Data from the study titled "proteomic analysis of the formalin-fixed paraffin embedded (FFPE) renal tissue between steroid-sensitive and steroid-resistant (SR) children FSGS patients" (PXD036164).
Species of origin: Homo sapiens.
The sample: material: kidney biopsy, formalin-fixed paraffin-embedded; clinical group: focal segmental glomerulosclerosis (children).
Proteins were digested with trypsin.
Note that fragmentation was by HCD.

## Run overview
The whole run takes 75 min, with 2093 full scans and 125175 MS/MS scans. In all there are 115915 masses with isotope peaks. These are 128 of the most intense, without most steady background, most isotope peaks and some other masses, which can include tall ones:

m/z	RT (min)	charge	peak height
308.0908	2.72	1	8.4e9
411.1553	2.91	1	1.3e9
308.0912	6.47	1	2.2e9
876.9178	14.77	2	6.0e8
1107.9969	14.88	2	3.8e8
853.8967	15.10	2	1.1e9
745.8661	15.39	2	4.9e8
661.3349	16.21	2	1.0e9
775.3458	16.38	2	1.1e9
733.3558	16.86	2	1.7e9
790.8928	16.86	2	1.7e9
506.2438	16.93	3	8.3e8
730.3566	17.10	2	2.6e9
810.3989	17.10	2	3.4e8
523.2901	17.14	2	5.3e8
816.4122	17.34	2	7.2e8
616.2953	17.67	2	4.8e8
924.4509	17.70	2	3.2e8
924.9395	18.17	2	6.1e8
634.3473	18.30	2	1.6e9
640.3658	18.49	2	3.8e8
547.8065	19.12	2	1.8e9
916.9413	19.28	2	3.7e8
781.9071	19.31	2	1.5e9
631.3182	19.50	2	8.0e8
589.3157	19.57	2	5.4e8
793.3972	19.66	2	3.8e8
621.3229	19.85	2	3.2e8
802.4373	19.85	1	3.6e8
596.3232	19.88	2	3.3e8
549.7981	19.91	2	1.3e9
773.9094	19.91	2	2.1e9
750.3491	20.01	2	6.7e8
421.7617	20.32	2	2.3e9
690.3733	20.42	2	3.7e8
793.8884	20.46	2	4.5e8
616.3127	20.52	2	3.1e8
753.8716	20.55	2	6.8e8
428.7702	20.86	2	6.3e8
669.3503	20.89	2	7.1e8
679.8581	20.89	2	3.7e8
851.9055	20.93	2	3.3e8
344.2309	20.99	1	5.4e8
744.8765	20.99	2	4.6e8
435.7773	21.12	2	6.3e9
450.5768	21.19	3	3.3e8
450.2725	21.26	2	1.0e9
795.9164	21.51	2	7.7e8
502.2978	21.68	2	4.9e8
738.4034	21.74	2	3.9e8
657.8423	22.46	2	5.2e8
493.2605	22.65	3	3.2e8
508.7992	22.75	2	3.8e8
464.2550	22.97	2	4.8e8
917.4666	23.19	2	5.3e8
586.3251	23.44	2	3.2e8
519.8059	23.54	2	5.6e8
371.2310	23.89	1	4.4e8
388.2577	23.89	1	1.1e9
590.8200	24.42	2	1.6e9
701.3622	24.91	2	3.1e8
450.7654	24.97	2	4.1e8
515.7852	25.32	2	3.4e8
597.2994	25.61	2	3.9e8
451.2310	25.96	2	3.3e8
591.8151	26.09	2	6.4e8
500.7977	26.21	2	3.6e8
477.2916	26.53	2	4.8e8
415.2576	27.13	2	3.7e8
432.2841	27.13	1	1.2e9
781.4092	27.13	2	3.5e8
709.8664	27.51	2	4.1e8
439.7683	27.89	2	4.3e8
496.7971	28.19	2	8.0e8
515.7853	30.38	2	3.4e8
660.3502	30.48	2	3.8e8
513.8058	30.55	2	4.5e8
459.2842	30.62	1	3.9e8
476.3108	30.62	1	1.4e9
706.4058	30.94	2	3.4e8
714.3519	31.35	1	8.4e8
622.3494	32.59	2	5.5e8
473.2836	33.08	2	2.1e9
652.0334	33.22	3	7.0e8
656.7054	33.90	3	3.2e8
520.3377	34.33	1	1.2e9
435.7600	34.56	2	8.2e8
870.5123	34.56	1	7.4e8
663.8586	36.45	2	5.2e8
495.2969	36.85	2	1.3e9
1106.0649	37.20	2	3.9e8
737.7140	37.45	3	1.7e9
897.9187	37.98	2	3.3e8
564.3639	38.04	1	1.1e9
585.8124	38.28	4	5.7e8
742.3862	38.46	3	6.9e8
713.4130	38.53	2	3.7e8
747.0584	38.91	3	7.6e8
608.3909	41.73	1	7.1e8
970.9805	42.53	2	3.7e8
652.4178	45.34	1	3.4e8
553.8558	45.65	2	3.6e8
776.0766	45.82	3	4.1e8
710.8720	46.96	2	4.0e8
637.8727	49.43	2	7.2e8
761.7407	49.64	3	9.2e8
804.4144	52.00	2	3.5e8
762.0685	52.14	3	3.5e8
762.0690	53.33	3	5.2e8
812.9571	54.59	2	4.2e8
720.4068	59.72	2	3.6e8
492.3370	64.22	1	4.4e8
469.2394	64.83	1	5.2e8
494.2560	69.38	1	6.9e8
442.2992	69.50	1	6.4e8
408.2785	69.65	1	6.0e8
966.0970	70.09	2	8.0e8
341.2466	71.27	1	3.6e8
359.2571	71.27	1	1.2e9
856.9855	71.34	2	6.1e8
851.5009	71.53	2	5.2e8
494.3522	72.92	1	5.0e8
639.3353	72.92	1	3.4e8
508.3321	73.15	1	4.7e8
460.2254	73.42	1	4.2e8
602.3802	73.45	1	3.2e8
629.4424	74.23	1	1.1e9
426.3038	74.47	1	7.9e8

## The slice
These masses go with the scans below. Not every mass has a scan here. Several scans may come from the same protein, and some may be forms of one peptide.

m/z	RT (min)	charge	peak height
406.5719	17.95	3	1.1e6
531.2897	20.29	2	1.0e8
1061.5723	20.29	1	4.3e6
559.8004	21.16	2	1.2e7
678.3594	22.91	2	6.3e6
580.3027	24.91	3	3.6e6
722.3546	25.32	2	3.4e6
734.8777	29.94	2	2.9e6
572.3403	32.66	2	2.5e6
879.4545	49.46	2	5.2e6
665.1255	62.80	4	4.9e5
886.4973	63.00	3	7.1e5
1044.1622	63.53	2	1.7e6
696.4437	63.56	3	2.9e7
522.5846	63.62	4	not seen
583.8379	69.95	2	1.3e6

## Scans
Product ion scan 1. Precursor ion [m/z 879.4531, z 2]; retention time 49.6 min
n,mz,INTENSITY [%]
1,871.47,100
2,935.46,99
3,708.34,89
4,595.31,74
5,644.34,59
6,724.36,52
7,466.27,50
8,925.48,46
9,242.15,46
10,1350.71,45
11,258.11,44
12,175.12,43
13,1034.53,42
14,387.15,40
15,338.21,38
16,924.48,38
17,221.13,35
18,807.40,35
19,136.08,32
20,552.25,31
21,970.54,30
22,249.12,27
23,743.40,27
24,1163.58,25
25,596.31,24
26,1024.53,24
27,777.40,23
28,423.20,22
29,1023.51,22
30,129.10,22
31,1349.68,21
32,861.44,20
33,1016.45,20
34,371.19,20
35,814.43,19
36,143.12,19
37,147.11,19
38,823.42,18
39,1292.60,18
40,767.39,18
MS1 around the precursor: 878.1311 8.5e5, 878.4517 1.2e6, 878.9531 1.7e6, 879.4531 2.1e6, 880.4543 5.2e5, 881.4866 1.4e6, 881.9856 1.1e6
Best match: (pyro)-QLLQEEVGAVGVETM(ox)R
Probability correct: 99%
Protein: Probable D-lactate dehydrogenase, mitochondrial (LDHD, Q86WU2)
Fragment assignments:
y1 175.12
int. LQ 242.15
b3 338.21
int. LQE 371.19
y3 423.20
b4 466.27
y4 552.25
b5 595.31
y6-64 644.34
y6 708.34
b6 724.36
y7-64 743.40
y14^2 767.39
y7 807.40
b7 823.42
y9-64 871.47
y9 935.46
y10-64 970.54
y10 1034.53
y11 1163.58
y12 1292.60

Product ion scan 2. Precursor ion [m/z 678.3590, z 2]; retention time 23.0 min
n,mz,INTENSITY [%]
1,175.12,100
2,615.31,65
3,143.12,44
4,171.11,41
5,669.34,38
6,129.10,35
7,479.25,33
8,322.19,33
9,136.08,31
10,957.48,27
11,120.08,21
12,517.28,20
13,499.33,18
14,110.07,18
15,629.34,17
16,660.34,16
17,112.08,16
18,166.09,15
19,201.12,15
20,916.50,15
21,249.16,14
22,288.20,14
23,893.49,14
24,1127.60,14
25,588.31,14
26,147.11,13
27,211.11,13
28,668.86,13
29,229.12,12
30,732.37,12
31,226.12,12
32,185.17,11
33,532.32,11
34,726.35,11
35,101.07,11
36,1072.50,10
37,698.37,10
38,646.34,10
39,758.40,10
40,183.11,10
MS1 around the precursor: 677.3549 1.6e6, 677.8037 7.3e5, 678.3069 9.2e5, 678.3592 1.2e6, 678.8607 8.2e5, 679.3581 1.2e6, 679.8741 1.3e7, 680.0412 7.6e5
Best match: AVLDPQGLM(ox)NPGK
Probability correct: 90%
Protein: Probable D-lactate dehydrogenase, mitochondrial (LDHD, Q86WU2)
Fragment assignments:
imm Q 101.07
y1-18 129.10
a2 143.12
y1 147.11
b2 171.11
y9^2 479.25
p-18^2 669.34
y7 732.37
y9-64 893.49
y9 957.48
y10 1072.50

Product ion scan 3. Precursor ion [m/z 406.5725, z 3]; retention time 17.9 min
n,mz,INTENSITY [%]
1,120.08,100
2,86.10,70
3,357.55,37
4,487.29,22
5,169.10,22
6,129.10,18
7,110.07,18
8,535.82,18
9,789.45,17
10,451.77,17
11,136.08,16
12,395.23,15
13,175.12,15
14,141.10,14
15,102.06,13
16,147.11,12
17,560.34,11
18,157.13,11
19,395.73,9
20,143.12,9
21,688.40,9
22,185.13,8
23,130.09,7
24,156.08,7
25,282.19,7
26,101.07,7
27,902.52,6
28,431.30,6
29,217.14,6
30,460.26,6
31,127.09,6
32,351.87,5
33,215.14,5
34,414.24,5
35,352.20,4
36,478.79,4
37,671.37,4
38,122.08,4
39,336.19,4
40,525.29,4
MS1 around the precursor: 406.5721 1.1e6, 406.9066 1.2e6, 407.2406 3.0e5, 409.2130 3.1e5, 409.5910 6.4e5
Best match: FPALTQEQK(me2)K
Probability correct: 90%
Protein: Fructose-bisphosphate aldolase B (ALDOB, P05062)
Fragment assignments:
imm L/I 86.10
imm Q 101.07
imm E 102.06
imm F 120.08
y1-18 129.10
y1-17 130.09
int. PA-28 141.10
y1 147.11
int. AL-28 157.13
int. PA 169.10
int. AL 185.13
int. LT 215.14
a2 217.14
y5-17^2 336.19
y9^3 357.55
y6^2 395.23
y3 431.30
y7^2 451.77
y8^2 487.29
y9^2 535.82
y4 560.34
y5-17 671.37
y5 688.40
y6 789.45

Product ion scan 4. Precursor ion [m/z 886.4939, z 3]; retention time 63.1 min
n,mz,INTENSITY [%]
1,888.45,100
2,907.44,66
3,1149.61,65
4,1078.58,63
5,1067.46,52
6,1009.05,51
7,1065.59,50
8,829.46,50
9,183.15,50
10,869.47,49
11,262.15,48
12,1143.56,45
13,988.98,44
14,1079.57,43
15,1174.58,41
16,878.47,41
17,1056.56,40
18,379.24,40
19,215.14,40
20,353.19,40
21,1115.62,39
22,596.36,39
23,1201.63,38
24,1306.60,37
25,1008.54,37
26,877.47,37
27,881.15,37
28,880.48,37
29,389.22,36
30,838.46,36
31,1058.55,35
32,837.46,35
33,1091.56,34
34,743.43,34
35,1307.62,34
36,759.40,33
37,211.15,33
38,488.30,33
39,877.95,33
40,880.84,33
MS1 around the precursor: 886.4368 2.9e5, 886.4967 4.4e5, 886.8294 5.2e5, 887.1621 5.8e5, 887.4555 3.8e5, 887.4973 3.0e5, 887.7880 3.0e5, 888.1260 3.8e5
Best match: NASRPMVIQESKSLLRNPFEAIR selected as M+1
Probability correct: 25%
Fragment assignments:
b8 869.47
p-17^3 880.48
y9 1115.62
b20^2 1149.61

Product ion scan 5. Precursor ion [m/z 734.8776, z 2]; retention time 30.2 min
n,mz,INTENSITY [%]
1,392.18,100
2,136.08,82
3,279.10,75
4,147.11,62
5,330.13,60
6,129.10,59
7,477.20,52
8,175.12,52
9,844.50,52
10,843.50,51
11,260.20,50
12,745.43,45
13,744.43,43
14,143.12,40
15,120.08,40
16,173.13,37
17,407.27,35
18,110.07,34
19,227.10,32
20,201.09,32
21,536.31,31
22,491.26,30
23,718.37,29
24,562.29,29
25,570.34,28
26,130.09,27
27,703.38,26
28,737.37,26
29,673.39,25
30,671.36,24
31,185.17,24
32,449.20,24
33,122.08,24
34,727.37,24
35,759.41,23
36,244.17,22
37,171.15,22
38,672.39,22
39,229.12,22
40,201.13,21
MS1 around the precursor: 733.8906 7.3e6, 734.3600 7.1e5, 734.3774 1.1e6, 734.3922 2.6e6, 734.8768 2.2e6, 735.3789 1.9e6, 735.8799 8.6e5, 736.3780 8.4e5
Best match: YSDM(ox)IVAAIQAE(me)K
Probability correct: 35%
Protein: Histone H1.0 (H1-0, P07305), if the peptide is right
Fragment assignments:
y1-18 129.10
y1-17 130.09
imm Y 136.08
y1 147.11
y6 673.39
y7 744.43
y8 843.50
y8 M+1 844.50

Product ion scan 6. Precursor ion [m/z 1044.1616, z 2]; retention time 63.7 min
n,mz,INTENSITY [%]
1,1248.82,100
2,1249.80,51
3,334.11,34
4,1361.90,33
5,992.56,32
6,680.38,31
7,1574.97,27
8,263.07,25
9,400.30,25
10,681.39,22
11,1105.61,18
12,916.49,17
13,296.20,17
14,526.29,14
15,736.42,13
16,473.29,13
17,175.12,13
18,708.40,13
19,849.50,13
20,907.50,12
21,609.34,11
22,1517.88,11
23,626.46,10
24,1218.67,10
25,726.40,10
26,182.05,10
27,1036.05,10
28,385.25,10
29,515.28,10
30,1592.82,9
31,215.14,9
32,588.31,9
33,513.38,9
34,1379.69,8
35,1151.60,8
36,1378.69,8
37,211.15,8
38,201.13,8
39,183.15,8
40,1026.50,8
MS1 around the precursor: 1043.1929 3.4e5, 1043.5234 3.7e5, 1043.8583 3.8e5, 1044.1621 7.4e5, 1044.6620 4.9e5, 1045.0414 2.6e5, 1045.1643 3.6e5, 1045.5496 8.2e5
Best match: VTIAQGGVLPNIQAVLLPK(me2)K
Probability correct: 40%
Protein: Histone H2A type 1-A (H2AC1, Q96QV6) (or a close relative), if the peptide is right
Fragment assignments:
b2 201.13
b3-18 296.20
b4 385.25
y3 400.30
y4 513.38
b7-18 609.34
y5 626.46
b8-18 708.40
y11 1248.82
y12 1361.90

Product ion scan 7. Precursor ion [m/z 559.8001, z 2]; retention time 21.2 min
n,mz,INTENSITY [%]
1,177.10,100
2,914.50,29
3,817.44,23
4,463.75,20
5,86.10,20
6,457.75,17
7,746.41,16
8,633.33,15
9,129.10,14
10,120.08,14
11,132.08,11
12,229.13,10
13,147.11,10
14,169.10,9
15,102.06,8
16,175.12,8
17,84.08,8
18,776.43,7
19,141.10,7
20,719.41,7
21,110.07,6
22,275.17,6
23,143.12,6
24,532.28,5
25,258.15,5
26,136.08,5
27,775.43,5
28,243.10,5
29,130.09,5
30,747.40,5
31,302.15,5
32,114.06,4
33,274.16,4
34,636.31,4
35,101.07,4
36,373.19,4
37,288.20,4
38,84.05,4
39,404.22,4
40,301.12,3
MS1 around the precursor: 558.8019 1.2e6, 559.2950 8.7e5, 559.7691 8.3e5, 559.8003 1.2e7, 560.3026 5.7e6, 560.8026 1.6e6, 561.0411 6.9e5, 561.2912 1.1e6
Best match: (cam)-FPALTQEQK
Probability correct: 85%
Protein: Fructose-bisphosphate aldolase B (ALDOB, P05062)
Fragment assignments:
imm E-18 84.05
imm K-17 84.08
imm L/I 86.10
imm Q 101.07
imm E 102.06
imm F 120.08
y1-18 129.10
y1-17 130.09
int. PA-28 141.10
y1 147.11
int. PA 169.10
a1 177.10
y2-17 258.15
a2 274.16
y2 275.17
b2 302.15
b3 373.19
y3 404.22
y8^2 457.75
y4 532.28
y5 633.33
y6 746.41
y7 817.44
y8 914.50

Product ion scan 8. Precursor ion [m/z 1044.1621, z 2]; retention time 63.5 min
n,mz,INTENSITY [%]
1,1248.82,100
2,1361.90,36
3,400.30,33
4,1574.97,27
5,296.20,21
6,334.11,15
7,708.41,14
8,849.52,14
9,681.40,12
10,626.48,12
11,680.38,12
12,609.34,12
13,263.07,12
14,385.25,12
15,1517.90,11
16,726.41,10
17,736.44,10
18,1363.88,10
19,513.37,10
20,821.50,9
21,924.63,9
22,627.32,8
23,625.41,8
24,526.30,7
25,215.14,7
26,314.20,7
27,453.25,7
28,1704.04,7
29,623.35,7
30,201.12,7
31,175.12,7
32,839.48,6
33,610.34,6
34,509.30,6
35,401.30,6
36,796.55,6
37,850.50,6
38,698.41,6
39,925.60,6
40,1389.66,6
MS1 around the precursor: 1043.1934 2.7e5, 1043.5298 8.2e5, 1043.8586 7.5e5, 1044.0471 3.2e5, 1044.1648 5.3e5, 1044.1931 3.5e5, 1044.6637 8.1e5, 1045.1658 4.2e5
Best match: VTIAQGGVLPNIQAVLLPK(me2)K
Probability correct: 40%
Protein: Histone H2A type 1-A (H2AC1, Q96QV6) (or a close relative), if the peptide is right
Fragment assignments:
b2 201.12
int. TI 215.14
b3-18 296.20
b3 314.20
b4 385.25
y3 400.30
y4 513.37
b7-18 609.34
int. PNIQAV 623.35
b8-18 708.41
b8 726.41
b9-18 821.50
b9 839.48
y8 924.63
y11 1248.82
y12 1361.90
y15 1574.97

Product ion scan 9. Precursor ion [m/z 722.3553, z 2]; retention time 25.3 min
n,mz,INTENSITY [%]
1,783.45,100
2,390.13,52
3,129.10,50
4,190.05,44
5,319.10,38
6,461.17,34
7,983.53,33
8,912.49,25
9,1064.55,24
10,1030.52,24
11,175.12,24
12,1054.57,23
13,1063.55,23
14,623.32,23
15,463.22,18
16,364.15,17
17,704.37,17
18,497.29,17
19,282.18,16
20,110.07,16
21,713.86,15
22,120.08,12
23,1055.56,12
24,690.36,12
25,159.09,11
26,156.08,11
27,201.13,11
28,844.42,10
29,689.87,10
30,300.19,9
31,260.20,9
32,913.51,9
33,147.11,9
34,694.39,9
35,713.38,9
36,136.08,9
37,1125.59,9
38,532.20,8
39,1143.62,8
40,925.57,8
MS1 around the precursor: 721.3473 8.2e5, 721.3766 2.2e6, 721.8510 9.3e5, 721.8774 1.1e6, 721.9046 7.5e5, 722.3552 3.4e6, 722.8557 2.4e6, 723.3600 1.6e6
Best match: (ac)-M(ox)EAAAEPGNLAGVR
Probability correct: 99%
Protein: Cytosolic Fe-S cluster assembly factor NUBP2 (NUBP2, Q9Y5Y2)
Fragment assignments:
y1 175.12
b1 190.05
b2 319.10
b3 390.13
b4 461.17
b5 532.20
p-64^2 690.36
y8 783.45
y9 912.49
y10 983.53
y11 1054.57
y12 1125.59

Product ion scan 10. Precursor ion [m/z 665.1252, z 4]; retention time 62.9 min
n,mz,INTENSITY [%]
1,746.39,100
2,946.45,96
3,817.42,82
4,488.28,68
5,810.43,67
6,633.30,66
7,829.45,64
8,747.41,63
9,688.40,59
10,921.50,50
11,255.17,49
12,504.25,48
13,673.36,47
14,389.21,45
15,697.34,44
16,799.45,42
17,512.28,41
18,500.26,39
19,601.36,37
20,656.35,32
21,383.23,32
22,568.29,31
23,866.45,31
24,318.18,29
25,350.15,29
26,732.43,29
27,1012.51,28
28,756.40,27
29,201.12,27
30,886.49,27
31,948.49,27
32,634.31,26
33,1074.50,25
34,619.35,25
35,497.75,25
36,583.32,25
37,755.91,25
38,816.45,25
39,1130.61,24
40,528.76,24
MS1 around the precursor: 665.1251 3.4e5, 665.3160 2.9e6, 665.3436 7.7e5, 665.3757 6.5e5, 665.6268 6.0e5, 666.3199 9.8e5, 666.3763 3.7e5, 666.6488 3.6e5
Best match: FPALTQEQK(me2)KELSEIAQSIVANGK
Probability correct: 20%
Also possible: FPALTQEQKK(me2)ELSEIAQSIVANGK (20%)
These differ only in where the modification sits.
Protein: Fructose-bisphosphate aldolase B (ALDOB, P05062), if the peptide is right
Fragment assignments (best match):
y3 318.18
int. PALT 383.23
y5 488.28
b5-18 512.28
y6 601.36
b11-17^2 656.35
y7 688.40
b13-18^2 755.91
b13-17^2 756.40
y8 816.45
b14^2 829.45
p^3 886.49
b16^2 921.50

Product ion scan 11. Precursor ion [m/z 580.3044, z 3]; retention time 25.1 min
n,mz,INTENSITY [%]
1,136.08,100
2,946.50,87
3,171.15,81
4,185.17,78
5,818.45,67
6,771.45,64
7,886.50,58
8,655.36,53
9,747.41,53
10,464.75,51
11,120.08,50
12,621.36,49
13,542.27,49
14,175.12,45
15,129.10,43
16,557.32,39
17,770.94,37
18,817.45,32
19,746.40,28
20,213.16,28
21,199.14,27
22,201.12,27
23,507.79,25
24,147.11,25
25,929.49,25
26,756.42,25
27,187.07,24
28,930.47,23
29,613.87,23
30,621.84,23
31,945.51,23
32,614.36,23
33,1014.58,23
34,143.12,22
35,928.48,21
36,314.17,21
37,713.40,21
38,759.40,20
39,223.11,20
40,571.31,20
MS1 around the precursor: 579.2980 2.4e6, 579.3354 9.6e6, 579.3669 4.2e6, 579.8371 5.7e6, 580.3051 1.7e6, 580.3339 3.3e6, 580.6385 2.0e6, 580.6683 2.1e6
Best match: YSDM(ox)IVAAIQAEK(me)NR
Probability correct: 30%
Also possible: YSDM(ox)IVAAIQAE(me)KNR (10%)
These differ only in where the modification sits.
Protein: Histone H1.0 (H1-0, P07305), if the peptide is right
Fragment assignments (best match):
imm Y 136.08
y1 175.12
a2 223.11
y9^2 507.79
y10^2 557.32
y11^2 613.87
y9 1014.58

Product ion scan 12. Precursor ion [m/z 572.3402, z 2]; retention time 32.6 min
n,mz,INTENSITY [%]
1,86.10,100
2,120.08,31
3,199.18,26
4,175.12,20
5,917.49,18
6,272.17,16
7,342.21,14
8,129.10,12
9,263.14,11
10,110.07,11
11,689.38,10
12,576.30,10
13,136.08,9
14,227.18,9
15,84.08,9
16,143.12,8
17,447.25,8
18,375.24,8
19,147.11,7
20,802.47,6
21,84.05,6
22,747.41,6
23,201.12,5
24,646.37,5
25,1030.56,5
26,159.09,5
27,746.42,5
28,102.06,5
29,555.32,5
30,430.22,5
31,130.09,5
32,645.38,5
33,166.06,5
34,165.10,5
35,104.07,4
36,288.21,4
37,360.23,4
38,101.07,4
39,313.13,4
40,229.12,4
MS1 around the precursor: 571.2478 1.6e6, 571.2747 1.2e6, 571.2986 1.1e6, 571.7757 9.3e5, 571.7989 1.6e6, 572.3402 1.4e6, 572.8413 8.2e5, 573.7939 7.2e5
Best match: LLDLLKGDEK
Probability correct: 99%
Protein: Outer dynein arm-docking complex subunit 3 (ODAD3, A5D8V7)
Fragment assignments:
imm E-18 84.05
imm K-17 84.08
imm L/I 86.10
imm E 102.06
y1-18 129.10
y1-17 130.09
y1 147.11
a2 199.18
int. LD-28 201.12
b2 227.18
int. LD 229.12
b3 342.21
y5 576.30
y6 689.38
y7 802.47
y8 917.49
y9 1030.56

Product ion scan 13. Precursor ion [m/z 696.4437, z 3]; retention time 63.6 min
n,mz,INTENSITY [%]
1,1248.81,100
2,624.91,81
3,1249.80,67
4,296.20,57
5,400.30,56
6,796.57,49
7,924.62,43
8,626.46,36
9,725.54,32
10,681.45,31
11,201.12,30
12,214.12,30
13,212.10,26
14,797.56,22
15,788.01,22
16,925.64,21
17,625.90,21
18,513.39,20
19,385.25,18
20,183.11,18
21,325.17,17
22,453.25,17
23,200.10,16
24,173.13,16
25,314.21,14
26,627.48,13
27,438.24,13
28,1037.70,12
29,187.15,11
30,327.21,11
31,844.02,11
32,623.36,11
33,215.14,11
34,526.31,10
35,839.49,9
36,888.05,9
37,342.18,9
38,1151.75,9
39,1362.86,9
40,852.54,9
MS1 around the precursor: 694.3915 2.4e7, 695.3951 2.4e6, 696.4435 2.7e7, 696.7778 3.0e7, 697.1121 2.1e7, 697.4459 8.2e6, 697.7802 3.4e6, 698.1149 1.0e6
Best match: VTIAQGGVLPNIQAVLLPK(me2)K
Probability correct: 80%
Also possible: VTIAQGGVLPNIQAVLLPKK(me2) (5%)
These differ only in where the modification sits.
Protein: Histone H2A type 1-A (H2AC1, Q96QV6) (or a close relative)
Fragment assignments (best match):
a2 173.13
b2-18 183.11
int. TI-28 187.15
int. AQ 200.10
b2 201.12
int. PN 212.10
int. GGV 214.12
int. TI 215.14
b3-18 296.20
b3 314.21
int. GGVL 327.21
b4 385.25
y3 400.30
int. PNIQ 453.25
y11^2 624.91
y5 626.46
y12^2 681.45
y6 725.54
y15^2 788.01
y7 796.57
b9 839.49
y8 924.62
y9 1037.70
y10 1151.75
y11 1248.81

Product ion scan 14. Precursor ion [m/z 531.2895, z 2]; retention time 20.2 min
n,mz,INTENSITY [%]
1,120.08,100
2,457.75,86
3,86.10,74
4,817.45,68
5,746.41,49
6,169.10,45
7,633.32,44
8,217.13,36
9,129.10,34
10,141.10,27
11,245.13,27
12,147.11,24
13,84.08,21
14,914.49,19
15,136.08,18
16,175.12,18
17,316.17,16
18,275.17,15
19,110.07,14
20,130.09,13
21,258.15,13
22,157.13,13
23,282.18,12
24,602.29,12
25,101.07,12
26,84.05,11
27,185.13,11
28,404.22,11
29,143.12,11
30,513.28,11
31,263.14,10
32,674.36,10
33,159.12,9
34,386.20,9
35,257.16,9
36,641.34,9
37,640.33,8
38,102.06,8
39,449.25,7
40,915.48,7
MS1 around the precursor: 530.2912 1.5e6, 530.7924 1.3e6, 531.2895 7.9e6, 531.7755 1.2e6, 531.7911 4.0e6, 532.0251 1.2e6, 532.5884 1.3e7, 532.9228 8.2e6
Against scan 7, the neutral mass is about 57.02 Da lighter. The peaks in common include that scan's y1, y2, y3, y5, y6, y7, y8 and y8^2. Moved by the same mass: that scan's b2 to 245.13, b3 to 316.17.
Best match: FPALTQEQK
Probability correct: 99%
Protein: Fructose-bisphosphate aldolase B (ALDOB, P05062)
Fragment assignments:
imm E-18 84.05
imm K-17 84.08
imm L/I 86.10
imm Q 101.07
imm E 102.06
imm F 120.08
y1-18 129.10
y1-17 130.09
int. PA-28 141.10
y1 147.11
int. AL-28 157.13
int. PA 169.10
int. AL 185.13
a2 217.13
b2 245.13
y2-18 257.16
y2-17 258.15
y2 275.17
int. PAL 282.18
b3 316.17
y3-18 386.20
y3 404.22
y8-17^2 449.25
y8^2 457.75
y5 633.32
int. PALTQE 640.33
b6-17 641.34
y6 746.41
y7 817.45
y8 914.49

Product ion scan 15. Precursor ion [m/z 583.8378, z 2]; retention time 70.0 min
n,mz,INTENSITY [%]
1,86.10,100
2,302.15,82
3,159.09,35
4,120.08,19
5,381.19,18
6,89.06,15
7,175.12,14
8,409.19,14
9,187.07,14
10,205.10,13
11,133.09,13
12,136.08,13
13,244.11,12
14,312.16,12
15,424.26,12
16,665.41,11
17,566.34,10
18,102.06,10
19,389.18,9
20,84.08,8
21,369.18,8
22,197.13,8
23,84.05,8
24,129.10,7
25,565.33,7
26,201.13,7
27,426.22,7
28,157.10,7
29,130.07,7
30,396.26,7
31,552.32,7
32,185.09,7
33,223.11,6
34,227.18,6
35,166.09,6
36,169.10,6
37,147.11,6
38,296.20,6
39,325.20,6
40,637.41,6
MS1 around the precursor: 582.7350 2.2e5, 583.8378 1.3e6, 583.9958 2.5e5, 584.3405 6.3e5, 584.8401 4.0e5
Best match: none found

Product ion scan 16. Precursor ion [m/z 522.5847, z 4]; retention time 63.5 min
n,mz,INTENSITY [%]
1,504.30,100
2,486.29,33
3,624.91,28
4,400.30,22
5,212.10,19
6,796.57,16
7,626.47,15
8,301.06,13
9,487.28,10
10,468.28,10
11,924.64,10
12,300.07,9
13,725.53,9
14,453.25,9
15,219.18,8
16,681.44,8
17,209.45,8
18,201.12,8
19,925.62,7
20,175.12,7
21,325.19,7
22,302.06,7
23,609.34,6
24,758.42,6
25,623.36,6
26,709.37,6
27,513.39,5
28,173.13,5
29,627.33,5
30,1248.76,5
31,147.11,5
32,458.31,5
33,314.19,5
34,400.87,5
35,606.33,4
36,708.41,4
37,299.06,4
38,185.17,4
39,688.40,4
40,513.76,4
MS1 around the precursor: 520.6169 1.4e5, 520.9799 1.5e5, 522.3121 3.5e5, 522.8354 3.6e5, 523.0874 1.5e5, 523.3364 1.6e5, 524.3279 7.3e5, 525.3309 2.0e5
Best match: VTIAQGGVLPNIQAVLLPK(me2)K
Probability correct: 85%
Protein: Histone H2A type 1-A (H2AC1, Q96QV6) (or a close relative)
Fragment assignments:
y1 147.11
a2 173.13
b2 201.12
int. LPN 325.19
y3 400.30
y4 513.39
b7-18 609.34
y11^2 624.91
y5 626.47
y12^2 681.44
b8-18 708.41
y6 725.53
y7 796.57
y8 924.64

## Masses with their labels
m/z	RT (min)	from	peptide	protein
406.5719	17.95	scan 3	FPALTQEQK(me2)K	ALDOB
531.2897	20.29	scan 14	FPALTQEQK	ALDOB
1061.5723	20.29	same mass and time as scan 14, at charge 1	FPALTQEQK	ALDOB
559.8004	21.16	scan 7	(cam)-FPALTQEQK	ALDOB
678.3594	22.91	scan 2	AVLDPQGLM(ox)NPGK	LDHD
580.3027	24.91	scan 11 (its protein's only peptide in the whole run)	YSDM(ox)IVAAIQAEK(me)NR (only a guess)	H1-0, if the peptide is right (rests on one peptide)
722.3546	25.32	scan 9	(ac)-M(ox)EAAAEPGNLAGVR	NUBP2
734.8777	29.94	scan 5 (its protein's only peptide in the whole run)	YSDM(ox)IVAAIQAE(me)K (only a guess)	H1-0, if the peptide is right (rests on one peptide)
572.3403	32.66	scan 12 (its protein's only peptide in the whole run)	LLDLLKGDEK	ODAD3 (rests on one peptide)
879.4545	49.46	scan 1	(pyro)-QLLQEEVGAVGVETM(ox)R	LDHD
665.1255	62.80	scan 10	FPALTQEQK(me2)KELSEIAQSIVANGK (only a guess)	ALDOB, if the peptide is right
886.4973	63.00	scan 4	NASRPMVIQESKSLLRNPFEAIR selected as M+1 (only a guess)	-
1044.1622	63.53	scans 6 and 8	VTIAQGGVLPNIQAVLLPK(me2)K (only a guess)	H2AC1 (or a close relative), if the peptide is right
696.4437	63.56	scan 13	VTIAQGGVLPNIQAVLLPK(me2)K (site uncertain)	H2AC1 (or a close relative)
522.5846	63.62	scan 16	VTIAQGGVLPNIQAVLLPK(me2)K	H2AC1 (or a close relative)
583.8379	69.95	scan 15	unknown	-

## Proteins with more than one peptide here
- Scans 1 and 2: 2 peptides of Probable D-lactate dehydrogenase, mitochondrial (LDHD, Q86WU2). These scans cover residues 474-489 and 493-505 of its 507 residues.
- Scans 3, 7 and 14: 2 peptides of Fructose-bisphosphate aldolase B (ALDOB, P05062). These scans cover residues 5-14 of its 364 residues. Scan 10 may belong here too.